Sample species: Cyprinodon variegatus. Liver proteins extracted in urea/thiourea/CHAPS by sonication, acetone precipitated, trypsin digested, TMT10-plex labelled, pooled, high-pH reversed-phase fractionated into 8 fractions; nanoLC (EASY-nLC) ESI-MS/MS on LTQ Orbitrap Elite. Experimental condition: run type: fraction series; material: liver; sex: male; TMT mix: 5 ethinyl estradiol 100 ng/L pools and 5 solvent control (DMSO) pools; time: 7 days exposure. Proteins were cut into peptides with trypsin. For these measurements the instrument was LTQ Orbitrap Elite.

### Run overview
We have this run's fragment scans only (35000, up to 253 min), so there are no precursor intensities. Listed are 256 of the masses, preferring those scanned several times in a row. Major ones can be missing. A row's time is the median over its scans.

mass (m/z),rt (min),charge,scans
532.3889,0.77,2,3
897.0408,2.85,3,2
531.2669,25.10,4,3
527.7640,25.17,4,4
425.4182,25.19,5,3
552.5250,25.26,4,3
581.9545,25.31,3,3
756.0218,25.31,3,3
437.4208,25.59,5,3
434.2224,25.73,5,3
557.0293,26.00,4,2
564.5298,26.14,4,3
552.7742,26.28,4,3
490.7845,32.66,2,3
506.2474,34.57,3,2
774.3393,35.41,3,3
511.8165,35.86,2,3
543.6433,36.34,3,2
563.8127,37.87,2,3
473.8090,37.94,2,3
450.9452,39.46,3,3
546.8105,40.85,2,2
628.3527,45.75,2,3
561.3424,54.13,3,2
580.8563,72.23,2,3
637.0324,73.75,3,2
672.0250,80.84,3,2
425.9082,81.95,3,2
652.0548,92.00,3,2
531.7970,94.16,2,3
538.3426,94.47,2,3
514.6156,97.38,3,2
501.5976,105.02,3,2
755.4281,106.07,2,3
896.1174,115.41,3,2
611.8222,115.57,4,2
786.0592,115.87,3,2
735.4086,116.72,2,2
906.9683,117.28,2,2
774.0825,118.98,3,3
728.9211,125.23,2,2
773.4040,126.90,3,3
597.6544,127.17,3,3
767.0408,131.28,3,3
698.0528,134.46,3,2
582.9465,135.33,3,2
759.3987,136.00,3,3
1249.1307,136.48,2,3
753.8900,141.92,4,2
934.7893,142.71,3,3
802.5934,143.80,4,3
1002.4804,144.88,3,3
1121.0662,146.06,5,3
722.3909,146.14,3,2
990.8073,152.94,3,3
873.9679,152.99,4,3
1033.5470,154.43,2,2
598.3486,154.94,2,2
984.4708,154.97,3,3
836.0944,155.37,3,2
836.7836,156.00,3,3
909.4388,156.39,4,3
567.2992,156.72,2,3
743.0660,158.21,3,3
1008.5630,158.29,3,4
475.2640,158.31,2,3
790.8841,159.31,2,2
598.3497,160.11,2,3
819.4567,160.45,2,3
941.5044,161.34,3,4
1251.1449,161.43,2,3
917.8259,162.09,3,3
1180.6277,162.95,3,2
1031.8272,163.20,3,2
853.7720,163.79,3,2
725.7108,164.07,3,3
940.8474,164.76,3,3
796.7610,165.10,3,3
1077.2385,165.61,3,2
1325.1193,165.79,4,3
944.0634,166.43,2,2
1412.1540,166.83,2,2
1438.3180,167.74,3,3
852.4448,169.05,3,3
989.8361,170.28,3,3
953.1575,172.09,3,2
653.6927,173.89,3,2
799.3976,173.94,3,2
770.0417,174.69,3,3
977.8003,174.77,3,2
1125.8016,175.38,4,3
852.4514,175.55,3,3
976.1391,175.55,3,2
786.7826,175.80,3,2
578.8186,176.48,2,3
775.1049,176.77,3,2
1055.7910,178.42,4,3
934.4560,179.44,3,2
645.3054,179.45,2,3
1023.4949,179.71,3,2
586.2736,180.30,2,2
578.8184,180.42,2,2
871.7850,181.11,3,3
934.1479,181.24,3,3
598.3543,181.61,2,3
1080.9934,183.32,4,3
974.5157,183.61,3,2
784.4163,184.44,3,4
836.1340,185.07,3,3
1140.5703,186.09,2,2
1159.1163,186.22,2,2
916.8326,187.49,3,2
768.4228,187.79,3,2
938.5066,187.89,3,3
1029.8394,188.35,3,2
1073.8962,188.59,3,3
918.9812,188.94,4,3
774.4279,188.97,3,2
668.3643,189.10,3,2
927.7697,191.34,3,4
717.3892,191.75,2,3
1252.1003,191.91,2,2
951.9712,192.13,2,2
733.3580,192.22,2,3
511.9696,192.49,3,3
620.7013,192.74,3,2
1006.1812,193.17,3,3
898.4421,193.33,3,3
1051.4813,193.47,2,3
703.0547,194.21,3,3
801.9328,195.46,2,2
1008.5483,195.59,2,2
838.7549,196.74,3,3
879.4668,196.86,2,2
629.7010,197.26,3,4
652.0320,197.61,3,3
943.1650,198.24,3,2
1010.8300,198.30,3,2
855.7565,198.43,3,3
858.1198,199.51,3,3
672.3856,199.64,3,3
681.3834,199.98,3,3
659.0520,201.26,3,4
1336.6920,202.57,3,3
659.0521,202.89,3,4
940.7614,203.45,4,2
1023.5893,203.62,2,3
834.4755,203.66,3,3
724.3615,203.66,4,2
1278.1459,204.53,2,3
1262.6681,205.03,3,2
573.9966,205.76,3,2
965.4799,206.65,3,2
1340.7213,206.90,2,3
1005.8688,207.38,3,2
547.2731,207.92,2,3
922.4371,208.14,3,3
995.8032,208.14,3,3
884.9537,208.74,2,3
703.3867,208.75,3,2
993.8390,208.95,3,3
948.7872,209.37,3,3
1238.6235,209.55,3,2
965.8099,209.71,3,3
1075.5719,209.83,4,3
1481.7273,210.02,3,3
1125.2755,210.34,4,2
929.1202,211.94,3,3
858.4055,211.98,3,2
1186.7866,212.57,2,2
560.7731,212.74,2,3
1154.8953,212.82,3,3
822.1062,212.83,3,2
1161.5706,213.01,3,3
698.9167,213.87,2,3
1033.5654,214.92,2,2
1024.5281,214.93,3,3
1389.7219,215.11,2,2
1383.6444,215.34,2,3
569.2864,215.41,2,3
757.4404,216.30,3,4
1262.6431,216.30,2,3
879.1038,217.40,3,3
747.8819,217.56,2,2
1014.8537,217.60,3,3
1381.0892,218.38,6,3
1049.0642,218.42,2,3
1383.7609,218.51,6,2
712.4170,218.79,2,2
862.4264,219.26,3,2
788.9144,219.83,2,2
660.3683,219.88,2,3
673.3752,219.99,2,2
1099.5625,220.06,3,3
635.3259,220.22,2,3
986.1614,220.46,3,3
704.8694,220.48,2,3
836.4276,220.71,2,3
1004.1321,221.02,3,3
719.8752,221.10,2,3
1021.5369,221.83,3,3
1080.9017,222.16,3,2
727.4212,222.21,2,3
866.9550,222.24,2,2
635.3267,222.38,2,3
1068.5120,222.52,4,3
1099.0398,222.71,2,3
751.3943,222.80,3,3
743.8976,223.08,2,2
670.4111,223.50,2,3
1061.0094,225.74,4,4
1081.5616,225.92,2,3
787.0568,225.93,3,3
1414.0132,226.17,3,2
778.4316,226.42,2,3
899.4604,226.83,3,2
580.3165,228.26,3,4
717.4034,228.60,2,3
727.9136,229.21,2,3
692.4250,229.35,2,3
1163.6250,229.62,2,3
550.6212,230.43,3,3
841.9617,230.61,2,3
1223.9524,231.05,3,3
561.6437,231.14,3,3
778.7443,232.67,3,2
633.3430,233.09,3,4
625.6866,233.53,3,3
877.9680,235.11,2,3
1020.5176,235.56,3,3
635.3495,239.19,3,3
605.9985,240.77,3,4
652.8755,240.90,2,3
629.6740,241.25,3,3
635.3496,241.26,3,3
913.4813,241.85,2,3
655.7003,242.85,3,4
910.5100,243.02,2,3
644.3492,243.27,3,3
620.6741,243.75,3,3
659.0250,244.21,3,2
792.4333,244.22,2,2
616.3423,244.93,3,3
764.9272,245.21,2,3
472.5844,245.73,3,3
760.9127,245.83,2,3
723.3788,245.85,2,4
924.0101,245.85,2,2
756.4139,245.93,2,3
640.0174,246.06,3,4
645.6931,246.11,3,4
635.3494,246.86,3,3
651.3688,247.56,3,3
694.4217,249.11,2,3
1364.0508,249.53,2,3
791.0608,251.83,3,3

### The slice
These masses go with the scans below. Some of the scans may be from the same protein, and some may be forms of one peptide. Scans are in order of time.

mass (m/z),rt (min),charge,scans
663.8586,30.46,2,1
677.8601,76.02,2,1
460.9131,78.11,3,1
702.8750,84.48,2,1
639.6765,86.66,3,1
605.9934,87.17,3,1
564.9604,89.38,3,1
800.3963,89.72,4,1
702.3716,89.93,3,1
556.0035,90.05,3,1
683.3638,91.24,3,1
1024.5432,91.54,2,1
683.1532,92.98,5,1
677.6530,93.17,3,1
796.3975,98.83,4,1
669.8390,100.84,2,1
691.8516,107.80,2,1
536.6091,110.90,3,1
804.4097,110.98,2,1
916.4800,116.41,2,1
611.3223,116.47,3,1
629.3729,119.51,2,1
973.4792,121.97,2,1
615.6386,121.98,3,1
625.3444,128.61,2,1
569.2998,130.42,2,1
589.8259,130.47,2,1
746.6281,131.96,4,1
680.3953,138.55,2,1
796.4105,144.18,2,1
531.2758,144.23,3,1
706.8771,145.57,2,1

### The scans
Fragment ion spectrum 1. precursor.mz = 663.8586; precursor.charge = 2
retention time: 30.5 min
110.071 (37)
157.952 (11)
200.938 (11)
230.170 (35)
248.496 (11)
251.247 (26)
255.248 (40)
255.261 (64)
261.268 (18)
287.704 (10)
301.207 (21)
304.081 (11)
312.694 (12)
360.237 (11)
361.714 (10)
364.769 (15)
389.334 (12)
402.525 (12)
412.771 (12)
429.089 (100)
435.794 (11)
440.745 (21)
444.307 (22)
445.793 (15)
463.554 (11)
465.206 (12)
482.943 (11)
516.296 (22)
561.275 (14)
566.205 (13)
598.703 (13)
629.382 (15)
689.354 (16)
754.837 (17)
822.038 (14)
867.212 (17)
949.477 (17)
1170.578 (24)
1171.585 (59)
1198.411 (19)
Fragment matches:
mz,ion
110.071,imm(H)
230.170,whole tag
301.207,b1
440.745,b7++
516.296,b3
561.275,y7
629.382,b4
Plausible peptides:
* [TMT6plex]-AQSIHGGAGGSR | 90%
Protein: Keratin 18a, tandem duplicate 1 (A0A3Q2DAG1) (or a close relative)

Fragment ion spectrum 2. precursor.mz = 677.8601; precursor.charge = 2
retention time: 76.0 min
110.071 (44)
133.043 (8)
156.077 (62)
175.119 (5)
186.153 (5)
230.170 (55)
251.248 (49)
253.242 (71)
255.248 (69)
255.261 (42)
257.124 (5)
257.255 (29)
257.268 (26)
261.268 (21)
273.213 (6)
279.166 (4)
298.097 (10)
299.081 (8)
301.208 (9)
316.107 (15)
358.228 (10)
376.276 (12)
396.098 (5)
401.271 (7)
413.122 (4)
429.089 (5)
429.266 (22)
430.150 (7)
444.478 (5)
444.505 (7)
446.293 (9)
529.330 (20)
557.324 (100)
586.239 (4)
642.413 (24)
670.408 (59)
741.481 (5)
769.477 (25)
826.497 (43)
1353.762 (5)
Fragment matches:
mz,ion
110.071,imm(H)
133.043,imm(C(cam))
156.077,y1
230.170,whole tag
257.124,int(GAQ)
273.213,a1
298.097,y2-H2O
301.208,b1
316.107,y2
358.228,b2
401.271,a3
413.122,y3-NH3
429.266,b3
430.150,y3
529.330,a4
557.324,b4
586.239,y5
642.413,a5
670.408,b5
741.481,a6
769.477,b6
826.497,b7
Plausible peptides:
* [TMT6plex]-AGAQIVGVNC[Carbamidomethyl]H | 99%
Protein: Betaine--homocysteine S-methyltransferase 1-like (A0A3Q2CUE2)

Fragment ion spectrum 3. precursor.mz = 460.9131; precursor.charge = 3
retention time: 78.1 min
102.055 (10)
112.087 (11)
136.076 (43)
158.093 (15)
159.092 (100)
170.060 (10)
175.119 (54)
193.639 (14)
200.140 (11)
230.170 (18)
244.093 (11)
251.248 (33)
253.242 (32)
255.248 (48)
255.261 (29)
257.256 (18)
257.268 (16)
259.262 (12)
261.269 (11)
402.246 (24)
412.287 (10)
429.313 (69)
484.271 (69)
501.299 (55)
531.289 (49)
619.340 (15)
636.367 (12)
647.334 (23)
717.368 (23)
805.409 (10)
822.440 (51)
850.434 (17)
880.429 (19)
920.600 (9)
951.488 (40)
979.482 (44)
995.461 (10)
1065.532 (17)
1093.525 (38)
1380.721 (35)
Fragment matches:
mz,ion
102.055,imm(E)
112.087,imm(R-NH3)
136.076,imm(Y)
158.093,y1-NH3
159.092,imm(W)
175.119,y1
193.639,b1++
230.170,whole tag
244.093,int(EN)
402.246,y3
484.271,b2-NH3
501.299,b2
531.289,y4
636.367,a3
647.334,b3-NH3
717.368,y5
822.440,a4
850.434,b4
880.429,y6
951.488,a5
979.482,b5
995.461,y7
1065.532,a6
1093.525,b6
1380.721,parent
Plausible peptides:
* [TMT6plex]-RDYWENIR | 99%
Protein: Betaine--homocysteine S-methyltransferase 1-like (A0A3Q2CUE2)

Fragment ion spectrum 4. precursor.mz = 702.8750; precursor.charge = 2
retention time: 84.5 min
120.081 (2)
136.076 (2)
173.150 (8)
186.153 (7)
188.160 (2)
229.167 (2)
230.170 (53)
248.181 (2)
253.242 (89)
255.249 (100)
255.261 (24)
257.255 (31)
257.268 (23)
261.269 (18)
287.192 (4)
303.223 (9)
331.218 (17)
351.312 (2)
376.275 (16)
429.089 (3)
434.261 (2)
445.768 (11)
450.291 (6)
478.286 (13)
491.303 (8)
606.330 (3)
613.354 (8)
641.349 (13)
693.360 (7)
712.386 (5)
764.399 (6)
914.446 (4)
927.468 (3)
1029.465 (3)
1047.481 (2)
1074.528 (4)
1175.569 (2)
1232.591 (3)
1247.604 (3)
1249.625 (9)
Fragment matches:
mz,ion
120.081,imm(F)
136.076,imm(Y)
230.170,whole tag
303.223,a1
331.218,b1
376.275,y1
450.291,a2
478.286,b2
491.303,y2
606.330,y3
613.354,a3
641.349,b3
693.360,y4
712.386,b4
764.399,y5
914.446,b6
927.468,y6
1029.465,b7
1074.528,y7
Plausible peptides:
* [TMT6plex]-TFYASDDK[TMT6plex] | 99%
Protein: Betaine--homocysteine S-methyltransferase 1-like (A0A3Q2CUE2)

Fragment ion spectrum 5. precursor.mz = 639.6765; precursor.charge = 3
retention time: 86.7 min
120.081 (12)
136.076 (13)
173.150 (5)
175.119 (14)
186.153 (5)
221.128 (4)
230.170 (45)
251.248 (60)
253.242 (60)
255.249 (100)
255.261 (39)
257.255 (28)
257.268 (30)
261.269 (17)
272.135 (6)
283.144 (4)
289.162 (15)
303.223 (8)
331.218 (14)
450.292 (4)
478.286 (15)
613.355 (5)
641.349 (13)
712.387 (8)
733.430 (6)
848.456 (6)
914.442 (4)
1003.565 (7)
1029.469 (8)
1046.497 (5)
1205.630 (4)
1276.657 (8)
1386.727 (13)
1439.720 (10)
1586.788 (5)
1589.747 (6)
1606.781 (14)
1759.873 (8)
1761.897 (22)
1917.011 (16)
Relative to scan 4, the neutral mass is about 512.27 Da heavier. The peaks in common include that scan's b1, b2, b3, b4, b6 and b7. Shifted by that mass: that scan's y2 to 1003.565 (y6 here), y4 to 1205.630 (y8 here), y5 to 1276.657 (y9 here), y6 to 1439.720 (y10 here), y7 to 1586.788 (y11 here).
Fragment matches:
mz,ion
120.081,imm(F)
136.076,imm(Y)
175.119,y1
230.170,whole tag
272.135,y2-NH3
289.162,y2
303.223,a1
331.218,b1
450.292,a2
478.286,b2
613.355,a3
641.349,b3
712.387,b4
914.442,b6
1003.565,y6
1029.469,b7
1205.630,y8
1276.657,y9
1386.727,b8
1439.720,y10
1586.788,y11
1917.011,parent
Plausible peptides:
* [TMT6plex]-TFYASDDK[TMT6plex]LENR | 99%
Protein: Betaine--homocysteine S-methyltransferase 1-like (A0A3Q2CUE2)

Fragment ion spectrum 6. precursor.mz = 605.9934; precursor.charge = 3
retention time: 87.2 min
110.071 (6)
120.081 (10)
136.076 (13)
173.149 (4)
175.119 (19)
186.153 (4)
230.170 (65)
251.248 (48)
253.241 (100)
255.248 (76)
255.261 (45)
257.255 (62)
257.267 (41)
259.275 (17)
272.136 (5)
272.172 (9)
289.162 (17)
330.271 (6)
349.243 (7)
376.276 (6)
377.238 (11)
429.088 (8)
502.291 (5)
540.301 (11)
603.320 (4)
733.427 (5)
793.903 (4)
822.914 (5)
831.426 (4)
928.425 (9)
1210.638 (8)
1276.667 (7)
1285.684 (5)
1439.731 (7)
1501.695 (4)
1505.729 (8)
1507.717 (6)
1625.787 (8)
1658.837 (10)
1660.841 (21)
Compared with scan 5, this peptide measures about 101.05 Da lighter. Shared peaks include that scan's y1, y2, y9 and y10. Shifted by that mass: scan 5's b2 to 377.238 (b1 here), b3 to 540.301 (b2 here), b7 to 928.425 (b6 here), b8 to 1285.684 (b7 here).
Fragment matches:
mz,ion
120.081,imm(F)
136.076,imm(Y)
175.119,y1
230.170,whole tag
272.136,y2-NH3
289.162,y2
349.243,a1
377.238,b1
502.291,y6++
540.301,b2
603.320,y8++
928.425,b6
1276.667,y9
1285.684,b7
1439.731,y10
Plausible peptides:
* [TMT6plex]-FYASDDK[TMT6plex]LENR | 99%
Protein: Betaine--homocysteine S-methyltransferase 1-like (A0A3Q2CUE2)

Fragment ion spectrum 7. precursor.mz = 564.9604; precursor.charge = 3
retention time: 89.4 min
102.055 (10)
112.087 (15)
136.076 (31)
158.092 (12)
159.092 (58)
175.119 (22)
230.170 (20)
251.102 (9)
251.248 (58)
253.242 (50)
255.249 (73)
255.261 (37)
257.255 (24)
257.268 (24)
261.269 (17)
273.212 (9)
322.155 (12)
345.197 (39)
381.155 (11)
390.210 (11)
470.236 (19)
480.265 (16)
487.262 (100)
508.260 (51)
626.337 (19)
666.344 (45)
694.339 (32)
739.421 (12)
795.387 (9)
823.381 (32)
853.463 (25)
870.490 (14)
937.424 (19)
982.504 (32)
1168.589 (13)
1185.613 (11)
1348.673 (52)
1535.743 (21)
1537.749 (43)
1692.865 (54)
Fragment matches:
mz,ion
102.055,imm(E)
112.087,imm(R-NH3)
136.076,imm(Y)
158.092,y1-NH3
159.092,imm(W)
175.119,y1
230.170,whole tag
345.197,b1
390.210,y4
470.236,y5-NH3
480.265,a2
487.262,y5
508.260,b2
626.337,y6-NH3
666.344,a3
694.339,b3
739.421,y7-NH3
795.387,a4
823.381,b4
853.463,y8-NH3
870.490,y8
937.424,b5
982.504,y9-NH3
1168.589,y10-NH3
1185.613,y10
1348.673,y11
1692.865,parent
Plausible peptides:
* [TMT6plex]-DYWENIRPASGR | 99%
Protein: Betaine--homocysteine S-methyltransferase 1-like (A0A3Q2CUE2)

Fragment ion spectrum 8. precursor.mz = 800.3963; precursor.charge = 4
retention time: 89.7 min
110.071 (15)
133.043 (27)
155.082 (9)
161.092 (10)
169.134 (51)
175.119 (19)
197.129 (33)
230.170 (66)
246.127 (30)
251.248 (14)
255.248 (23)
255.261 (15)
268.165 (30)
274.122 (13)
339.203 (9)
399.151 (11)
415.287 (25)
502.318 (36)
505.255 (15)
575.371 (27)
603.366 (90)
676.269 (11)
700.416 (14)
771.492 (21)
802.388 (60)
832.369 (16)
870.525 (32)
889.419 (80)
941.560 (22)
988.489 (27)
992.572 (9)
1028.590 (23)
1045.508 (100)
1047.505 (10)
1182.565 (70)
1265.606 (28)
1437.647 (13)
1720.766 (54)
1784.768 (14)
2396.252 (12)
Fragment matches:
mz,ion
110.071,imm(H)
133.043,imm(C(cam))
161.092,a2
169.134,int(PV-CO)
175.119,y1
197.129,int(PV)
230.170,whole tag
246.127,int(LC[Carbamidomethyl]-CO)
268.165,int(PVA)
274.122,int(LC[Carbamidomethyl])
339.203,int(PVAA)
415.287,int(GK[TMT6plex])
502.318,int(SGK[TMT6plex])
505.255,y4
575.371,a4
603.366,b4
700.416,b5
802.388,y7
870.525,b7
889.419,y8
941.560,b8
988.489,y9
1028.590,b9
1045.508,y10
1182.565,y11
1784.768,y17
Plausible peptides:
* TSGK[TMT6plex]PVAASLC[Carbamidomethyl]IGP[Oxidation]EGDMHGVSPAEC[Carbamidomethyl]AVR | 50%
* TSGK[TMT6plex]PVAASLC[Carbamidomethyl]IGPEGDM[Oxidation]HGVSPAEC[Carbamidomethyl]AVR | 40%
The doubt is over which residue is modified.
Protein: Betaine--homocysteine S-methyltransferase 1-like (A0A3Q2CUE2)

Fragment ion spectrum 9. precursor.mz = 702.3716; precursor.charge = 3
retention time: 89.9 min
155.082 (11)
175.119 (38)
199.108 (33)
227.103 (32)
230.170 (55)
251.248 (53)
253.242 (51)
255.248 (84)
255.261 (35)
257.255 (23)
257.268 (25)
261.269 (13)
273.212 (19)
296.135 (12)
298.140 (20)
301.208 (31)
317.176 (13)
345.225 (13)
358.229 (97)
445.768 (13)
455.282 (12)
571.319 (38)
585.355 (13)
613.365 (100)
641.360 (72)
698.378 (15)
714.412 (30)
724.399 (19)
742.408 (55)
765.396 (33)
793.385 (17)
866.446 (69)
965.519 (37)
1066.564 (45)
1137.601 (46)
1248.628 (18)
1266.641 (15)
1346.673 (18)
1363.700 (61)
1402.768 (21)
Fragment matches:
mz,ion
155.082,int(GP)
175.119,y1
199.108,int(TP)
227.103,int(PE)
230.170,whole tag
273.212,a1
296.135,int(TH[Carbamidomethyl])
298.140,int(PEA)
301.208,b1
345.225,y3
358.229,b2
455.282,b3
571.319,y5
613.365,a4
641.360,b4
714.412,a5
724.399,b5-H2O
742.408,b5
765.396,y6
866.446,y7
965.519,y8
1066.564,y9
1137.601,y10
1248.628,y11-H2O
1266.641,y11
1346.673,y12-NH3
1363.700,y12
Plausible peptides:
* [TMT6plex]-AGPWTPEATVTH[Carbamidomethyl]PEAVR | 90%
Protein: Betaine--homocysteine S-methyltransferase 1-like (A0A3Q2CUE2)

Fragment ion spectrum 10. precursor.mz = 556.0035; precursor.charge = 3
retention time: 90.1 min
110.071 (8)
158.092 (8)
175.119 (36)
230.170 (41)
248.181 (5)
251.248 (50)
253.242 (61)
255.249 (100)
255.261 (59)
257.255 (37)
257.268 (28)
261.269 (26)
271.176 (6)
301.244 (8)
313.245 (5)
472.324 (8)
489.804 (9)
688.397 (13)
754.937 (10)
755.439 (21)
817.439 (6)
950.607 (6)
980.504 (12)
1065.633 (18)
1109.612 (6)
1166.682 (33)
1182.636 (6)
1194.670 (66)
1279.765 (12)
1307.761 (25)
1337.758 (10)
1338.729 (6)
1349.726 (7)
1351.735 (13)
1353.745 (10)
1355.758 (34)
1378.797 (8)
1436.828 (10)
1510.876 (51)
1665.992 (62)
Fragment matches:
mz,ion
158.092,y1-NH3
175.119,y1
230.170,whole tag
271.176,y2-NH3
301.244,a1
472.324,y4
489.804,b4++
688.397,y6
817.439,y7
980.504,y8
1065.633,b5
1166.682,a6
1194.670,b6
1279.765,a7
1307.761,b7
1337.758,y9
1378.797,b8
1665.992,parent
Plausible peptides:
* [TMT6plex]-VK[TMT6plex]YESELAIR | 99%
Protein: Keratin 18a, tandem duplicate 1 (A0A3Q2DAG1) (or a close relative)

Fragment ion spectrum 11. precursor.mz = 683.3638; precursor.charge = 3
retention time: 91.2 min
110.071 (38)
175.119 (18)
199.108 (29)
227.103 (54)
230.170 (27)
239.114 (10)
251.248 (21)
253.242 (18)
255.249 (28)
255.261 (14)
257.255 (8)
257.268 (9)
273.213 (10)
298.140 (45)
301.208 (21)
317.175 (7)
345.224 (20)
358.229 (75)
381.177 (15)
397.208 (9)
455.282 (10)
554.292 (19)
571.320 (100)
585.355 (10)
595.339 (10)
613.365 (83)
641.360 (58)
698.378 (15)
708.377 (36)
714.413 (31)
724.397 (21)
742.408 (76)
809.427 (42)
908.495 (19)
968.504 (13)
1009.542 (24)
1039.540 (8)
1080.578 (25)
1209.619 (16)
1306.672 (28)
Against scan 9, this peptide measures about 57.02 Da lighter. The peaks in common include scan 9's b1, b2, b3, b4, b5, y1, y3 and y5. Shifted by that mass: that scan's y6 to 708.377, y7 to 809.427, y8 to 908.495, y9 to 1009.542, y10 to 1080.578.
Fragment matches:
mz,ion
110.071,imm(H)
175.119,y1
199.108,int(TP)
227.103,int(PE)
230.170,whole tag
239.114,int(TH)
273.213,a1
298.140,int(PEA)
301.208,b1
345.224,y3
358.229,b2
397.208,int(PEAV)
455.282,b3
554.292,y5-NH3
571.320,y5
613.365,a4
641.360,b4
708.377,y6
714.413,a5
724.397,b5-H2O
742.408,b5
809.427,y7
908.495,y8
968.504,b7
1009.542,y9
1039.540,b8
1080.578,y10
1209.619,y11
1306.672,y12
Plausible peptides:
* [TMT6plex]-AGPWTPEATVTHPEAVR | 99%
Protein: Betaine--homocysteine S-methyltransferase 1-like (A0A3Q2CUE2)

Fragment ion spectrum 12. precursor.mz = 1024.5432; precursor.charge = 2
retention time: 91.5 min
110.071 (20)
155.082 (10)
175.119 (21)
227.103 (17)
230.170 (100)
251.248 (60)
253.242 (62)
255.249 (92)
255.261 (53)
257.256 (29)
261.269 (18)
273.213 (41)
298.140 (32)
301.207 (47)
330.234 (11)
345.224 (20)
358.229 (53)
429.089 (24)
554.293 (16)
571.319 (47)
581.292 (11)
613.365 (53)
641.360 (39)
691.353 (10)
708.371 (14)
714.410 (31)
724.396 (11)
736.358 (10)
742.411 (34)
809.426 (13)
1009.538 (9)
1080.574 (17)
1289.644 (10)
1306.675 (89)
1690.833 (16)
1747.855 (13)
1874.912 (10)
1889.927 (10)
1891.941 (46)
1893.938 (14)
The same neutral mass as scan 11, in a different charge state and at about the same time. Recurring here: scan 11's y1, y3, y5, y6, y7, y9, y10 and y12.
Fragment matches:
mz,ion
110.071,imm(H)
155.082,int(GP)
175.119,y1
227.103,int(PE)
230.170,whole tag
273.213,a1
298.140,int(PEA)
301.207,b1
330.234,a2
345.224,y3
358.229,b2
554.293,y5-NH3
571.319,y5
613.365,a4
641.360,b4
691.353,y6-NH3
708.371,y6
714.410,a5
724.396,b5-H2O
742.411,b5
809.426,y7
1009.538,y9
1080.574,y10
1289.644,y12-NH3
1306.675,y12
1690.833,y15
1747.855,y16
Plausible peptides:
* [TMT6plex]-AGPWTPEATVTHPEAVR | 99%
Protein: Betaine--homocysteine S-methyltransferase 1-like (A0A3Q2CUE2)

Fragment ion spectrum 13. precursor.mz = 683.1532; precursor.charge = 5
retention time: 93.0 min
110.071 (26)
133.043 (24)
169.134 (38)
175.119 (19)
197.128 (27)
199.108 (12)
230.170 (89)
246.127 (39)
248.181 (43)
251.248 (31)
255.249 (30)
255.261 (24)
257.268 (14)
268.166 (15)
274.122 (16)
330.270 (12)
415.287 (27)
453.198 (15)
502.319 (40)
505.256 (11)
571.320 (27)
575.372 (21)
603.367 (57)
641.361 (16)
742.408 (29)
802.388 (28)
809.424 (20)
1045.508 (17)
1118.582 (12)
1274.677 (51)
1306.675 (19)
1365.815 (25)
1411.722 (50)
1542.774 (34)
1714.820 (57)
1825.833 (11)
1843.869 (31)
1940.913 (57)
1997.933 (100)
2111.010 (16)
Fragment matches:
mz,ion
110.071,imm(H)
133.043,imm(C(cam))
175.119,y1
230.170,whole tag
505.256,y4
802.388,y7
1045.508,y10
Plausible peptides:
* [TMT6plex]-TSGK[TMT6plex]PVAASLC[Carbamidomethyl]IGPEGDMHGVSPAEC[Carbamidomethyl]AVR | 60%
Protein: Betaine--homocysteine S-methyltransferase 1-like (A0A3Q2CUE2), if the peptide is right

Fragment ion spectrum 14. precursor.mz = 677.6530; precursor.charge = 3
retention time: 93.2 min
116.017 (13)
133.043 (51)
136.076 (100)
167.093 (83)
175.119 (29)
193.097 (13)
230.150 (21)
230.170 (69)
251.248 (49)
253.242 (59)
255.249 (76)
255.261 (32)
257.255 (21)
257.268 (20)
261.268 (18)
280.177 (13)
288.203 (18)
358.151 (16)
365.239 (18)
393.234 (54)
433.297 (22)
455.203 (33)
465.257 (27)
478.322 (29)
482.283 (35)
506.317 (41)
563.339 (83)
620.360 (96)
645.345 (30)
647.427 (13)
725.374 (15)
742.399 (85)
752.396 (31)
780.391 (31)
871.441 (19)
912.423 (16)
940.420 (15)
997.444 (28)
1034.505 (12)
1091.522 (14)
Fragment matches:
mz,ion
133.043,imm(C(cam))
136.076,imm(Y)
175.119,y1
230.170,whole tag
288.203,y2
358.151,int(YH[Carbamidomethyl])
365.239,a1
393.234,b1
455.203,int(PYH[Carbamidomethyl])
465.257,y3-NH3
478.322,a2
482.283,y3
506.317,b2
563.339,b3
620.360,b4
645.345,y4
725.374,y5-NH3
742.399,y5
752.396,a5
780.391,b5
871.441,y6
912.423,a6
940.420,b6
997.444,b7
1034.505,y7
1091.522,y8
Plausible peptides:
* [TMT6plex]-YIGGC[Carbamidomethyl]C[Carbamidomethyl]GYEPYH[Carbamidomethyl]IR | 90%
Protein: Betaine--homocysteine S-methyltransferase 1-like (A0A3Q2CUE2)

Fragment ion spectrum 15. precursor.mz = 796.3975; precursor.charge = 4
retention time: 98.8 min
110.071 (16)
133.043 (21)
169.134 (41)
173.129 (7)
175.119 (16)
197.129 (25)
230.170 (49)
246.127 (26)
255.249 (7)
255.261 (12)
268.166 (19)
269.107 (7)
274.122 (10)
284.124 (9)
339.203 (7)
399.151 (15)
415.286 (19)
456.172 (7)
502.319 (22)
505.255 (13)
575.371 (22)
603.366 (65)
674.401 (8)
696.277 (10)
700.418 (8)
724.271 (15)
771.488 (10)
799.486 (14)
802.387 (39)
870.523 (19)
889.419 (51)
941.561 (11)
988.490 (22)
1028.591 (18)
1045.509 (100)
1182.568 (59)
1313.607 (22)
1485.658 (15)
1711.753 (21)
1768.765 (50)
Fragment matches:
mz,ion
110.071,imm(H)
133.043,imm(C(cam))
169.134,int(PV-CO)
175.119,y1
197.129,int(PV)
230.170,whole tag
246.127,int(LC[Carbamidomethyl]-CO)
268.166,int(PVA)
269.107,int(MH)
274.122,int(LC[Carbamidomethyl])
284.124,int(GPE)
339.203,int(PVAA)
399.151,int(PEGD)
415.286,int(GK[TMT6plex])
502.319,int(SGK[TMT6plex])
505.255,y4
575.371,a4
603.366,b4
700.418,b5
771.488,a6
799.486,b6
802.387,y7
870.523,b7
889.419,y8
941.561,b8
988.490,y9
1028.591,b9
1045.509,y10
1182.568,y11
1313.607,y12
1485.658,y14
1711.753,y16
1768.765,y17
Plausible peptides:
* TSGK[TMT6plex]PVAASLC[Carbamidomethyl]IGPEGDMHGVSPAEC[Carbamidomethyl]AVR | 99%
Protein: Betaine--homocysteine S-methyltransferase 1-like (A0A3Q2CUE2)

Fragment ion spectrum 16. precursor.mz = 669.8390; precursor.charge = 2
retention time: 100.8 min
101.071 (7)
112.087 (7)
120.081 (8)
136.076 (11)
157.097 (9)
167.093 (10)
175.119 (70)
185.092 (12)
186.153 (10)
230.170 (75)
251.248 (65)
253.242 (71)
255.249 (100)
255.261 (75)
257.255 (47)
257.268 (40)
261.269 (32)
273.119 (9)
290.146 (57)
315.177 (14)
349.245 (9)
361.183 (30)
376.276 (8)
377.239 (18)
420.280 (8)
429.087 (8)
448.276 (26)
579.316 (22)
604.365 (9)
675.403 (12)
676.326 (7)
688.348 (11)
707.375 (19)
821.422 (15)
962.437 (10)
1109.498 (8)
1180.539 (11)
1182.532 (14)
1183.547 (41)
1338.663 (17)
Fragment matches:
mz,ion
101.071,imm(Q)
112.087,imm(R-NH3)
120.081,imm(F)
175.119,y1
230.170,whole tag
273.119,y2-NH3
290.146,y2
349.245,a1
377.239,b1
420.280,a2
448.276,b2
579.316,b3
707.375,b4
821.422,b5
962.437,y8
1338.663,parent
Plausible peptides:
* [TMT6plex]-FAMQNLN[Deamidated]DR | 99%
Protein: Keratin 18a, tandem duplicate 1 (A0A3Q2DAG1) (or a close relative)

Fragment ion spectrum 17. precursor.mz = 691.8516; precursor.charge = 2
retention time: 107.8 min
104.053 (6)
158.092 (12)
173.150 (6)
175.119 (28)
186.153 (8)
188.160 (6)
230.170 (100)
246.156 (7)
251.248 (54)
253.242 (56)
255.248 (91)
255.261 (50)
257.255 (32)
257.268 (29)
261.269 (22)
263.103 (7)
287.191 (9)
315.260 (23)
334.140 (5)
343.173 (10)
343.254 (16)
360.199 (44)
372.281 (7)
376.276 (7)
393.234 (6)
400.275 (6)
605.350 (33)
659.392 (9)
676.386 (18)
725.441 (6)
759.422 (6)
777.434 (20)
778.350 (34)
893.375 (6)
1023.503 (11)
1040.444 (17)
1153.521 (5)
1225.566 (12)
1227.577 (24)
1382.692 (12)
Fragment matches:
mz,ion
104.053,imm(M)
158.092,y1-NH3
175.119,y1
230.170,whole tag
246.156,y2
315.260,a1
334.140,int(FDA)
343.173,y3-NH3
343.254,b1
360.199,y3
605.350,b3
676.386,b4
759.422,b5-H2O
777.434,b5
778.350,y7
893.375,y8
1023.503,b7
1040.444,y9
1382.692,parent
Plausible peptides:
* [TMT6plex]-IFDATMDNAR | 99%
Protein: Keratin 18a, tandem duplicate 1 (A0A3Q2DAG1) (or a close relative)

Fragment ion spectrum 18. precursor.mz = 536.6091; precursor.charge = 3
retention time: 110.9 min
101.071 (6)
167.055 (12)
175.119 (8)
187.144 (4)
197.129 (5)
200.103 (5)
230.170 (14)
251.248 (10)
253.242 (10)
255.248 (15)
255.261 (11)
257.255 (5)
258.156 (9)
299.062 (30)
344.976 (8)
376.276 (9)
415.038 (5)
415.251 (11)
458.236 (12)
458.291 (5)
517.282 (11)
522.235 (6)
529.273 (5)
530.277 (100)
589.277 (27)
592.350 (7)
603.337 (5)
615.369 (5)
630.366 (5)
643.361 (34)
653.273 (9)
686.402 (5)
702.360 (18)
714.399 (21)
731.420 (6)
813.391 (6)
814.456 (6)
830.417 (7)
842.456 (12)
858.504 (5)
Fragment matches:
mz,ion
101.071,imm(Q)
175.119,y1
200.103,int(AQ)
230.170,whole tag
258.156,y2-CH4SO
415.251,b2
458.236,y4-CH4SO
522.235,y4
530.277,b3
589.277,y5-CH4SO
615.369,a4
643.361,b4
653.273,y5
686.402,a5
702.360,y6-CH4SO
714.399,b5
814.456,a6
830.417,y7-CH4SO
842.456,b6
Plausible peptides:
* [TMT6plex]-GQDLAQIMAEM[Oxidation]R | 95%
Protein: Keratin 18a, tandem duplicate 1 (A0A3Q2DAG1) (or a close relative)

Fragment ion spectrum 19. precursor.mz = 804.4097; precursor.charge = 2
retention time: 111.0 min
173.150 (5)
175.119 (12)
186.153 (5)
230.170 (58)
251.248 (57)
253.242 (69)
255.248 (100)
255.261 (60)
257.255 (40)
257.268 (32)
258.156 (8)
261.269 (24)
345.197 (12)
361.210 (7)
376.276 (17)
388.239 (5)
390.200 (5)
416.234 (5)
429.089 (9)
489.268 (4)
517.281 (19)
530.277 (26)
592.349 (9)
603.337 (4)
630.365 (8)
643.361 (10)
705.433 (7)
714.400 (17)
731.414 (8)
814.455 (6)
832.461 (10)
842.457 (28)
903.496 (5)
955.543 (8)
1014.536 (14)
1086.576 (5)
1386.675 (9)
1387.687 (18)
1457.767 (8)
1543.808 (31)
The same neutral mass as scan 18, at another charge and at about the same time. The peaks in common include that scan's b3, b4, b5, b6 and y1.
Fragment matches:
mz,ion
175.119,y1
230.170,whole tag
258.156,y2-CH4SO
530.277,b3
643.361,b4
714.400,b5
842.457,b6
955.543,b7
1014.536,y9-CH4SO
1086.576,b8
Plausible peptides:
* [TMT6plex]-GQDLAQIMAEM[Oxidation]R | 85%
* [TMT6plex]-GQDLAQIM[Oxidation]AEMR | 5%
The doubt is over which residue is modified.
Protein: Keratin 18a, tandem duplicate 1 (A0A3Q2DAG1) (or a close relative)
Probable co-eluting peptide: [TMT6plex]-DATLTTALSEK[TMT6plex], 2+, precursor 804.47. Ions: y1 376.276, b2 416.234, b3 517.281, y3 592.349, b4 630.365, y4 705.433, b5 731.414, b6 832.461, b7 903.496

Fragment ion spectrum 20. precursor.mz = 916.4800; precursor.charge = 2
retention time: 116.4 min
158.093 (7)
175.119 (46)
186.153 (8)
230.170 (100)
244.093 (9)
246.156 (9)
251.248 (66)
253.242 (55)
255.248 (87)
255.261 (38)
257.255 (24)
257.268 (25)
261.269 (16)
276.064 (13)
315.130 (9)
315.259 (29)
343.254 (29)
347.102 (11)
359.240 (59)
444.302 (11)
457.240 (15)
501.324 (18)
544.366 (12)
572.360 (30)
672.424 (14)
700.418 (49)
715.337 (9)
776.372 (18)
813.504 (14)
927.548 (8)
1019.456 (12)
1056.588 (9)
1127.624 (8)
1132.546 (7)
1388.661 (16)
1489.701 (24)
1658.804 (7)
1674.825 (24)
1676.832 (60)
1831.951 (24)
Fragment matches:
mz,ion
158.093,y1-NH3
175.119,y1
230.170,whole tag
244.093,int(NE)
246.156,y2
276.064,int(C[Carbamidomethyl]D)
315.130,int(NEA)
315.259,a1
343.254,b1
347.102,int(AC[Carbamidomethyl]D)
359.240,y3
444.302,b2
457.240,y4-NH3
501.324,b3
544.366,a4
572.360,b4
672.424,a5
700.418,b5
776.372,y7
813.504,b6
927.548,b7
1019.456,y9
1056.588,b8
1127.624,b9
1132.546,y10
1388.661,y13
1489.701,y14
1831.951,parent
Plausible peptides:
* [TMT6plex]-LTGAQINEAAC[Carbamidomethyl]DLAR | 99%
Protein: Betaine--homocysteine S-methyltransferase 1-like (A0A3Q2CUE2)

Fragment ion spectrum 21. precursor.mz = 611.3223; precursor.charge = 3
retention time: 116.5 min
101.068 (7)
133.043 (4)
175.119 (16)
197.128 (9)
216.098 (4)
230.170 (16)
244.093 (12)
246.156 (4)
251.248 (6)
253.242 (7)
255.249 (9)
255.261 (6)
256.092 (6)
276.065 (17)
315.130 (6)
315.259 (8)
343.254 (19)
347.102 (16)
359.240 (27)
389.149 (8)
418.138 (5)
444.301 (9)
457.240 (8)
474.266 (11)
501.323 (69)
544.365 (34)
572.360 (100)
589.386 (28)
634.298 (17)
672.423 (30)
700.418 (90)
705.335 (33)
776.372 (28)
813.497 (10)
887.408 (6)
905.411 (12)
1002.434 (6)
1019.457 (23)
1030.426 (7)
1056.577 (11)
Same neutral mass as scan 20, at another charge and at about the same time. Shared peaks include that scan's b4, b5, b6, y1, y2, y3, y7 and y9.
Fragment matches:
mz,ion
133.043,imm(C(cam))
175.119,y1
216.098,int(NE-CO)
230.170,whole tag
244.093,int(NE)
246.156,y2
276.065,int(C[Carbamidomethyl]D)
315.130,int(NEA)
315.259,a1
343.254,b1
347.102,int(AC[Carbamidomethyl]D)
359.240,y3
389.149,int(C[Carbamidomethyl]DL)
418.138,int(AAC[Carbamidomethyl]D)
444.301,b2
457.240,y4-NH3
474.266,y4
501.323,b3
544.365,a4
572.360,b4
634.298,y5
672.423,a5
700.418,b5
705.335,y6
776.372,y7
813.497,b6
887.408,y8-H2O
905.411,y8
1002.434,y9-NH3
1019.457,y9
Plausible peptides:
* [TMT6plex]-LTGAQINEAAC[Carbamidomethyl]DLAR | 99%
Protein: Betaine--homocysteine S-methyltransferase 1-like (A0A3Q2CUE2)

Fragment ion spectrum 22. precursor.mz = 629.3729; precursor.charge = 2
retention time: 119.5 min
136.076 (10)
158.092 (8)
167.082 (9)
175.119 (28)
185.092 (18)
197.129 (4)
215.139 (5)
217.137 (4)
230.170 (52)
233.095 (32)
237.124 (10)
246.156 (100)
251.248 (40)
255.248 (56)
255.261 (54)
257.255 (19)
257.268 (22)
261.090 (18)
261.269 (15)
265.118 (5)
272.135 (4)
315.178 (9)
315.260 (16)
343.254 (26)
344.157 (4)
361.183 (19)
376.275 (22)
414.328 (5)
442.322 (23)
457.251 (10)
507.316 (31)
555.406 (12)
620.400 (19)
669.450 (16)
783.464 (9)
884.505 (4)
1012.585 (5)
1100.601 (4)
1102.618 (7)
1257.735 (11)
Fragment matches:
mz,ion
158.092,y1-NH3
175.119,y1
230.170,whole tag
246.156,y2
315.260,a1
343.254,b1
344.157,y3-NH3
361.183,y3
414.328,a2
442.322,b2
555.406,b3
669.450,b4
1012.585,b7
1257.735,parent
Plausible peptides:
* [TMT6plex]-LVLNIDN[Deamidated]AR | 99%
Protein: Keratin 18a, tandem duplicate 1 (A0A3Q2DAG1) (or a close relative)

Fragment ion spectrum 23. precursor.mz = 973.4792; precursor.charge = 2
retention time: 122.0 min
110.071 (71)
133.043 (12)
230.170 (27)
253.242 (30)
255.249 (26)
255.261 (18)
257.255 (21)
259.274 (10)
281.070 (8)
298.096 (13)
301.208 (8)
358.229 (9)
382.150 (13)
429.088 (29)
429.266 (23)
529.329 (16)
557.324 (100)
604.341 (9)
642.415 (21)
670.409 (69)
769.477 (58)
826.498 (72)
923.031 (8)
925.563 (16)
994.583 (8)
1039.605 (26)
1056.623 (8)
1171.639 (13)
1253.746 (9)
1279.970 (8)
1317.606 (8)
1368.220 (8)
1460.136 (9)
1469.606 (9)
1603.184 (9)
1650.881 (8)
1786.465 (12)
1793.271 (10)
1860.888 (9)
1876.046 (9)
Relative to scan 2, this peptide measures about 591.24 Da heavier. Recurring here: that scan's b1, b2, b3, b4, b5, b6 and b7.
Fragment matches:
mz,ion
110.071,imm(H)
133.043,imm(C(cam))
230.170,whole tag
298.096,int(C[Carbamidomethyl]H)
301.208,b1
358.229,b2
429.266,b3
529.329,a4
557.324,b4
642.415,a5
670.409,b5
769.477,b6
826.498,b7
925.563,b8
1039.605,b9
Plausible peptides:
* [TMT6plex]-AGAQIVGVNC[Carbamidomethyl]HFDPMT | 99%
Protein: Betaine--homocysteine S-methyltransferase 1-like (A0A3Q2CUE2)

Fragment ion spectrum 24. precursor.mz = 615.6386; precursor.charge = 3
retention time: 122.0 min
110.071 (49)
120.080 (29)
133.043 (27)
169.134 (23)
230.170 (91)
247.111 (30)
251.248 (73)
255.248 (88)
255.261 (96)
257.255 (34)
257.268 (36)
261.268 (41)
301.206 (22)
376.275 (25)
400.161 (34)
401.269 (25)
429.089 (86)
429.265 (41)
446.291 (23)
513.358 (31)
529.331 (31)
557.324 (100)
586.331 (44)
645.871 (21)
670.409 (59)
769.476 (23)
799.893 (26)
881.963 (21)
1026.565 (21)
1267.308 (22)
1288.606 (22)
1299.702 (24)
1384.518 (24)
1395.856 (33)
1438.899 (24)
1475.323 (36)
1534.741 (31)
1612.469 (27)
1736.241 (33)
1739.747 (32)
Relative to scan 23, the neutral mass is about 101.05 Da lighter. The peaks in common include scan 23's b1, b3, b4, b5 and b6.
Fragment matches:
mz,ion
110.071,imm(H)
120.080,imm(F)
133.043,imm(C(cam))
230.170,whole tag
247.111,y2
301.206,b1
400.161,int(HFD)
401.269,a3
429.265,b3
529.331,a4
557.324,b4
670.409,b5
769.476,b6
799.893,b13++
Plausible peptides:
* [TMT6plex]-AGAQIVGVNC[Carbamidomethyl]HFDPM | 85%
Protein: Betaine--homocysteine S-methyltransferase 1-like (A0A3Q2CUE2)

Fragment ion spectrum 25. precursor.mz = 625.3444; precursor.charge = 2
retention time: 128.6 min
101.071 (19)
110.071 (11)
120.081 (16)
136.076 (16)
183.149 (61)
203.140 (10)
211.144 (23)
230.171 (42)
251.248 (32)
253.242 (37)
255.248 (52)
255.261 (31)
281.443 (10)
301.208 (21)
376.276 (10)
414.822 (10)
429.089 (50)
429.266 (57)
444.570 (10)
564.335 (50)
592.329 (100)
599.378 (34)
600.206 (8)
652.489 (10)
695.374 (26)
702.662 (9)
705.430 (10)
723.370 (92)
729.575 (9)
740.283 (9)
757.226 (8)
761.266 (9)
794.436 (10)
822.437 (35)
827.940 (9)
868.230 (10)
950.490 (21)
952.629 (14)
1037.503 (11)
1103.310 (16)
Fragment matches:
mz,ion
101.071,imm(Q)
136.076,imm(Y)
203.140,y2
230.171,whole tag
301.208,b1
429.266,b2
564.335,a3
592.329,b3
695.374,a4
723.370,b4
822.437,b5
950.490,b6
Plausible peptides:
* [TMT6plex]-AQYMVQPLA | 99%
Protein: Betaine--homocysteine S-methyltransferase 1-like (A0A3Q2CUE2)

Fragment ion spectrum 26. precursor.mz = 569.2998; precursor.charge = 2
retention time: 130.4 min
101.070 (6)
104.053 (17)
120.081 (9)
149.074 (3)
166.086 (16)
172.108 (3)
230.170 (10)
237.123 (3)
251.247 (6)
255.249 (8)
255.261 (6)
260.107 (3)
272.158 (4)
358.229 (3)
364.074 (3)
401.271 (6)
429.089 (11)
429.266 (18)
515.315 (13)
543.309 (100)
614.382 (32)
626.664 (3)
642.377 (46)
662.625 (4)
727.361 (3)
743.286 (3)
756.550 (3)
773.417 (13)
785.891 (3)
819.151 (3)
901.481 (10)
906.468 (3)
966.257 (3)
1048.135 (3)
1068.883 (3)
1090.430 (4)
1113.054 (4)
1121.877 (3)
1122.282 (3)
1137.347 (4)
Fragment matches:
mz,ion
101.070,imm(Q)
104.053,imm(M)
120.081,imm(F)
166.086,y1
230.170,whole tag
237.123,y2
260.107,int(MQ)
358.229,b2
401.271,a3
429.266,b3
515.315,a4
543.309,b4
614.382,a5
642.377,b5
773.417,b6
901.481,b7
Plausible peptides:
* [TMT6plex]-AGANVMQAF | 99%
Protein: Betaine--homocysteine S-methyltransferase 1-like (A0A3Q2CUE2)

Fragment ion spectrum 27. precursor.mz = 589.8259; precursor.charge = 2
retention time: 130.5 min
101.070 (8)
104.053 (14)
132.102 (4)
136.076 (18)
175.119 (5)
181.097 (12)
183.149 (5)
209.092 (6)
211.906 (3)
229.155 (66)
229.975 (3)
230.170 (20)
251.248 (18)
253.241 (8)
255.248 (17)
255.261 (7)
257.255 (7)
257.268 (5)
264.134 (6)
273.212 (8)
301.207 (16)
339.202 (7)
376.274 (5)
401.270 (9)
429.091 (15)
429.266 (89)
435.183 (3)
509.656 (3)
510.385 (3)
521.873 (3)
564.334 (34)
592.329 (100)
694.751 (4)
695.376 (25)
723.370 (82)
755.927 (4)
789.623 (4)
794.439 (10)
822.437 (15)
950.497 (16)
Compared with scan 25, this peptide measures about 71.04 Da lighter. The peaks in common include scan 25's b1, b2, b3, b4, b5 and b6. Moved by the same mass: that scan's y2 to 132.102 (y1 here).
Fragment matches:
mz,ion
101.070,imm(Q)
104.053,imm(M)
132.102,y1
136.076,imm(Y)
229.155,y2
230.170,whole tag
273.212,a1
301.207,b1
339.202,y3-H2O
401.270,a2
429.266,b2
564.334,a3
592.329,b3
695.376,a4
723.370,b4
794.439,a5
822.437,b5
950.497,b6
Plausible peptides:
* [TMT6plex]-AQYMVQPL | 99%
Protein: Betaine--homocysteine S-methyltransferase 1-like (A0A3Q2CUE2)

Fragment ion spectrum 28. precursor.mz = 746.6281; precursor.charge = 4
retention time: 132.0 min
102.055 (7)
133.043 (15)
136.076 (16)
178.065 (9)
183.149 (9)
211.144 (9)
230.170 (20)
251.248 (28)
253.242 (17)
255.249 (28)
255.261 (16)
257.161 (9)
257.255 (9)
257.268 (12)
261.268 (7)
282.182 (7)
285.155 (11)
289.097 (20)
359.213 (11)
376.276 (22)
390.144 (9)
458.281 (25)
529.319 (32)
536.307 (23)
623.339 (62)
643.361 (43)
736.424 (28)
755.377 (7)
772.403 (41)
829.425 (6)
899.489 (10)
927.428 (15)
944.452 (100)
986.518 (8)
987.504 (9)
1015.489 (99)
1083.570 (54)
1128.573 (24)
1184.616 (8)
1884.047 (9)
Fragment matches:
mz,ion
102.055,imm(E)
133.043,imm(C(cam))
136.076,imm(Y)
230.170,whole tag
285.155,int(VAN)
289.097,int(C[Carbamidomethyl]Q)
359.213,b1
376.276,y1
390.144,int(C[Carbamidomethyl]QT)
458.281,b2
529.319,b3
536.307,y2
623.339,y3
643.361,b4
736.424,y4
755.377,b5-NH3
772.403,b5
829.425,b6
899.489,y5
927.428,b7-NH3
944.452,b7
986.518,y6
1015.489,b8
1083.570,y7
1128.573,b9
1184.616,y8
Plausible peptides:
* [TMT6plex]-EVANEGDALVAGGVC[Carbamidomethyl]QTPSYLSC[Carbamidomethyl]K[TMT6plex] | 99%
Protein: Betaine--homocysteine S-methyltransferase 1-like (A0A3Q2CUE2)

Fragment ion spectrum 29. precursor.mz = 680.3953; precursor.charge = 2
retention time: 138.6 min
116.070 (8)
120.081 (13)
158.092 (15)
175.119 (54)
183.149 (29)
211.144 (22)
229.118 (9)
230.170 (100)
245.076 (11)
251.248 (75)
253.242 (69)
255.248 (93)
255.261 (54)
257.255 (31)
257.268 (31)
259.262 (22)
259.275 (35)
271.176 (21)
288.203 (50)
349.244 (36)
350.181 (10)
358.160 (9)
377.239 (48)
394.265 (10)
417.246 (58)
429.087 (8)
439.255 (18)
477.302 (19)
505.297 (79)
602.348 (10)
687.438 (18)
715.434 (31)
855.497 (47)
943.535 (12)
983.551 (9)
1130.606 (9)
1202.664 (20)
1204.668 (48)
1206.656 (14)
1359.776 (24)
Fragment matches:
mz,ion
120.081,imm(F)
158.092,y1-NH3
175.119,y1
230.170,whole tag
271.176,y2-NH3
288.203,y2
349.244,a1
358.160,int(IDE)
377.239,b1
417.246,y3
439.255,int(PIID)
477.302,a2
505.297,b2
602.348,b3
687.438,a4
715.434,b4
855.497,y7
983.551,y8
1359.776,parent
Plausible peptides:
* [TMT6plex]-FQPIIDELR | 99%
Protein: Keratin 18a, tandem duplicate 1 (A0A3Q2DAG1) (or a close relative)

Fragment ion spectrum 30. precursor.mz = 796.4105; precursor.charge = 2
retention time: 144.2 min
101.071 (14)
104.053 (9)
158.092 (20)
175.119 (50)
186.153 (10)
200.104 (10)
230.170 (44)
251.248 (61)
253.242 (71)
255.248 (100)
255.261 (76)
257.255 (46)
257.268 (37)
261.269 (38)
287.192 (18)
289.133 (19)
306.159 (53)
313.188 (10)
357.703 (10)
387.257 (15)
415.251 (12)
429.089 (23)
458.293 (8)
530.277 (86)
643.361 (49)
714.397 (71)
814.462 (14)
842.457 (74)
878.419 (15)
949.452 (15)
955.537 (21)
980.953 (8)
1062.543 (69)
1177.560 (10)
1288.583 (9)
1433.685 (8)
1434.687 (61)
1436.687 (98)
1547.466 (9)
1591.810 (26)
Compared with scan 19, this peptide measures about 16.00 Da lighter. Recurring here: scan 19's b3, b4, b5, b6, b7 and y1.
Fragment matches:
mz,ion
101.071,imm(Q)
104.053,imm(M)
158.092,y1-NH3
175.119,y1
200.104,int(AQ)
230.170,whole tag
287.192,b1
289.133,y2-NH3
306.159,y2
313.188,int(LAQ)
387.257,a2
415.251,b2
530.277,b3
643.361,b4
714.397,b5
814.462,a6
842.457,b6
878.419,y7
949.452,y8
955.537,b7
1062.543,y9
1177.560,y10
1591.810,parent
Plausible peptides:
* [TMT6plex]-GQDLAQIMAEMR | 99%
Protein: Keratin 18a, tandem duplicate 1 (A0A3Q2DAG1) (or a close relative)

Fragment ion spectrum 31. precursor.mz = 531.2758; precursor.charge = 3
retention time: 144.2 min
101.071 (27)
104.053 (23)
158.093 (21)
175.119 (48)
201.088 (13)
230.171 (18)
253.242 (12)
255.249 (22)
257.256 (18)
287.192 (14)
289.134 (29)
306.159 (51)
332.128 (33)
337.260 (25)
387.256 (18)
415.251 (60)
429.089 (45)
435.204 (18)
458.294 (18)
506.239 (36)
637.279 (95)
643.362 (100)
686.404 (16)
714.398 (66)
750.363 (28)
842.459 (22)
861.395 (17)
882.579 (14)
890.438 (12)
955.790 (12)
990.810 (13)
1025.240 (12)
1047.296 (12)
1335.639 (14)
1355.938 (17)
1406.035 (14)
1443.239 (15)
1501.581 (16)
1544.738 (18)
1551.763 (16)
Same neutral mass as scan 30, at another charge and at about the same time. Recurring here: scan 30's b1, b2, b4, b5, b6, y1 and y2.
Fragment matches:
mz,ion
101.071,imm(Q)
104.053,imm(M)
158.093,y1-NH3
175.119,y1
201.088,int(AE)
230.171,whole tag
287.192,b1
289.134,y2-NH3
306.159,y2
332.128,int(MAE)
387.256,a2
415.251,b2
435.204,y3
506.239,y4
637.279,y5
643.362,b4
686.404,a5
714.398,b5
750.363,y6
842.459,b6
861.395,y7-NH3
Plausible peptides:
* [TMT6plex]-GQDLAQIMAEMR | 99%
Protein: Keratin 18a, tandem duplicate 1 (A0A3Q2DAG1) (or a close relative)

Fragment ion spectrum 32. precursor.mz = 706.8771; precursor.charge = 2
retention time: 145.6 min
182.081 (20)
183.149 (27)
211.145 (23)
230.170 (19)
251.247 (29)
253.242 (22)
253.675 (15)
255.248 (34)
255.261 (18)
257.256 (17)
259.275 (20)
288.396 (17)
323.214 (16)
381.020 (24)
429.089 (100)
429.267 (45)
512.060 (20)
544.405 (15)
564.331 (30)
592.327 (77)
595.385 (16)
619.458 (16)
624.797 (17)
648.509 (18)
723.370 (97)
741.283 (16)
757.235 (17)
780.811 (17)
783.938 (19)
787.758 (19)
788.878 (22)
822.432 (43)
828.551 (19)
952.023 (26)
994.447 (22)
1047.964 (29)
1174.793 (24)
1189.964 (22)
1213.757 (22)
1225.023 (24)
Relative to scan 25, the neutral mass is about 163.07 Da heavier. Recurring here: that scan's b2, b3, b4 and b5.
Fragment matches:
mz,ion
182.081,y1
230.170,whole tag
429.267,b2
564.331,a3
592.327,b3
723.370,b4
822.432,b5
Plausible peptides:
* [TMT6plex]-AQYMVQPLAY | 98%
Protein: Betaine--homocysteine S-methyltransferase 1-like (A0A3Q2CUE2)

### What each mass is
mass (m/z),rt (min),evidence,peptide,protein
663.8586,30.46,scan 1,[TMT6plex]-AQSIHGGAGGSR,"Keratin 18a, tandem duplicate 1 (A0A3Q2DAG1) (or a close relative)"
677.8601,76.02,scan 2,[TMT6plex]-AGAQIVGVNC[Carbamidomethyl]H,Betaine--homocysteine S-methyltransferase 1-like (A0A3Q2CUE2)
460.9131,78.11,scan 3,[TMT6plex]-RDYWENIR,Betaine--homocysteine S-methyltransferase 1-like (A0A3Q2CUE2)
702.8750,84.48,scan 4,[TMT6plex]-TFYASDDK[TMT6plex],Betaine--homocysteine S-methyltransferase 1-like (A0A3Q2CUE2)
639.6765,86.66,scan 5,[TMT6plex]-TFYASDDK[TMT6plex]LENR,Betaine--homocysteine S-methyltransferase 1-like (A0A3Q2CUE2)
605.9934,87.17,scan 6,[TMT6plex]-FYASDDK[TMT6plex]LENR,Betaine--homocysteine S-methyltransferase 1-like (A0A3Q2CUE2)
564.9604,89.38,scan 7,[TMT6plex]-DYWENIRPASGR,Betaine--homocysteine S-methyltransferase 1-like (A0A3Q2CUE2)
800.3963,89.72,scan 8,TSGK[TMT6plex]PVAASLC[Carbamidomethyl]IGP[Oxidation]EGDMHGVSPAEC[Carbamidomethyl]AVR (site uncertain),Betaine--homocysteine S-methyltransferase 1-like (A0A3Q2CUE2)
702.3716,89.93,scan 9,[TMT6plex]-AGPWTPEATVTH[Carbamidomethyl]PEAVR,Betaine--homocysteine S-methyltransferase 1-like (A0A3Q2CUE2)
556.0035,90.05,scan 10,[TMT6plex]-VK[TMT6plex]YESELAIR,"Keratin 18a, tandem duplicate 1 (A0A3Q2DAG1) (or a close relative)"
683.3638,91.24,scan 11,[TMT6plex]-AGPWTPEATVTHPEAVR,Betaine--homocysteine S-methyltransferase 1-like (A0A3Q2CUE2)
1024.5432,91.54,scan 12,[TMT6plex]-AGPWTPEATVTHPEAVR,Betaine--homocysteine S-methyltransferase 1-like (A0A3Q2CUE2)
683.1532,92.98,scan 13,[TMT6plex]-TSGK[TMT6plex]PVAASLC[Carbamidomethyl]IGPEGDMHGVSPAEC[Carbamidomethyl]AVR (uncertain),"Betaine--homocysteine S-methyltransferase 1-like (A0A3Q2CUE2), if the peptide is right"
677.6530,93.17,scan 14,[TMT6plex]-YIGGC[Carbamidomethyl]C[Carbamidomethyl]GYEPYH[Carbamidomethyl]IR,Betaine--homocysteine S-methyltransferase 1-like (A0A3Q2CUE2)
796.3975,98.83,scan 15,TSGK[TMT6plex]PVAASLC[Carbamidomethyl]IGPEGDMHGVSPAEC[Carbamidomethyl]AVR,Betaine--homocysteine S-methyltransferase 1-like (A0A3Q2CUE2)
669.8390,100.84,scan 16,[TMT6plex]-FAMQNLN[Deamidated]DR,"Keratin 18a, tandem duplicate 1 (A0A3Q2DAG1) (or a close relative)"
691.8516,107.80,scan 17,[TMT6plex]-IFDATMDNAR,"Keratin 18a, tandem duplicate 1 (A0A3Q2DAG1) (or a close relative)"
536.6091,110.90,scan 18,[TMT6plex]-GQDLAQIMAEM[Oxidation]R,"Keratin 18a, tandem duplicate 1 (A0A3Q2DAG1) (or a close relative)"
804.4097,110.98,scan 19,[TMT6plex]-GQDLAQIMAEM[Oxidation]R (site uncertain),"Keratin 18a, tandem duplicate 1 (A0A3Q2DAG1) (or a close relative)"
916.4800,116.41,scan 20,[TMT6plex]-LTGAQINEAAC[Carbamidomethyl]DLAR,Betaine--homocysteine S-methyltransferase 1-like (A0A3Q2CUE2)
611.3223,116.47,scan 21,[TMT6plex]-LTGAQINEAAC[Carbamidomethyl]DLAR,Betaine--homocysteine S-methyltransferase 1-like (A0A3Q2CUE2)
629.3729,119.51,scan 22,[TMT6plex]-LVLNIDN[Deamidated]AR,"Keratin 18a, tandem duplicate 1 (A0A3Q2DAG1) (or a close relative)"
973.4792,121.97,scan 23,[TMT6plex]-AGAQIVGVNC[Carbamidomethyl]HFDPMT,Betaine--homocysteine S-methyltransferase 1-like (A0A3Q2CUE2)
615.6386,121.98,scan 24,[TMT6plex]-AGAQIVGVNC[Carbamidomethyl]HFDPM,Betaine--homocysteine S-methyltransferase 1-like (A0A3Q2CUE2)
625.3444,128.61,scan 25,[TMT6plex]-AQYMVQPLA,Betaine--homocysteine S-methyltransferase 1-like (A0A3Q2CUE2)
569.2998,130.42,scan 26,[TMT6plex]-AGANVMQAF,Betaine--homocysteine S-methyltransferase 1-like (A0A3Q2CUE2)
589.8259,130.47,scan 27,[TMT6plex]-AQYMVQPL,Betaine--homocysteine S-methyltransferase 1-like (A0A3Q2CUE2)
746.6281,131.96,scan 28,[TMT6plex]-EVANEGDALVAGGVC[Carbamidomethyl]QTPSYLSC[Carbamidomethyl]K[TMT6plex],Betaine--homocysteine S-methyltransferase 1-like (A0A3Q2CUE2)
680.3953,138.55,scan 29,[TMT6plex]-FQPIIDELR,"Keratin 18a, tandem duplicate 1 (A0A3Q2DAG1) (or a close relative)"
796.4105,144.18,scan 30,[TMT6plex]-GQDLAQIMAEMR,"Keratin 18a, tandem duplicate 1 (A0A3Q2DAG1) (or a close relative)"
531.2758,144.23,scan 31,[TMT6plex]-GQDLAQIMAEMR,"Keratin 18a, tandem duplicate 1 (A0A3Q2DAG1) (or a close relative)"
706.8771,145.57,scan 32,[TMT6plex]-AQYMVQPLAY,Betaine--homocysteine S-methyltransferase 1-like (A0A3Q2CUE2)

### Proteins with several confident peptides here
- Scans 1, 10, 16, 17, 18, 19, 22, 29, 30 and 31: 7 peptides of Keratin 18a, tandem duplicate 1 (A0A3Q2DAG1). These scans cover residues 34-45, 88-96, 135-143, 146-164, 172-181 and 248-259 of its 434 residues.
- Scans 2, 3, 4, 5, 6, 7, 8, 9, 11, 12, 14, 15, 20, 21, 23, 24, 25, 26, 27, 28 and 32: 17 peptides of Betaine--homocysteine S-methyltransferase 1-like (A0A3Q2CUE2). These scans cover residues 41-57, 66-86, 92-130, 169-197, 201-216, 235-244, 288-301 and 342-354 of its 401 residues. Scan 13 may belong here too.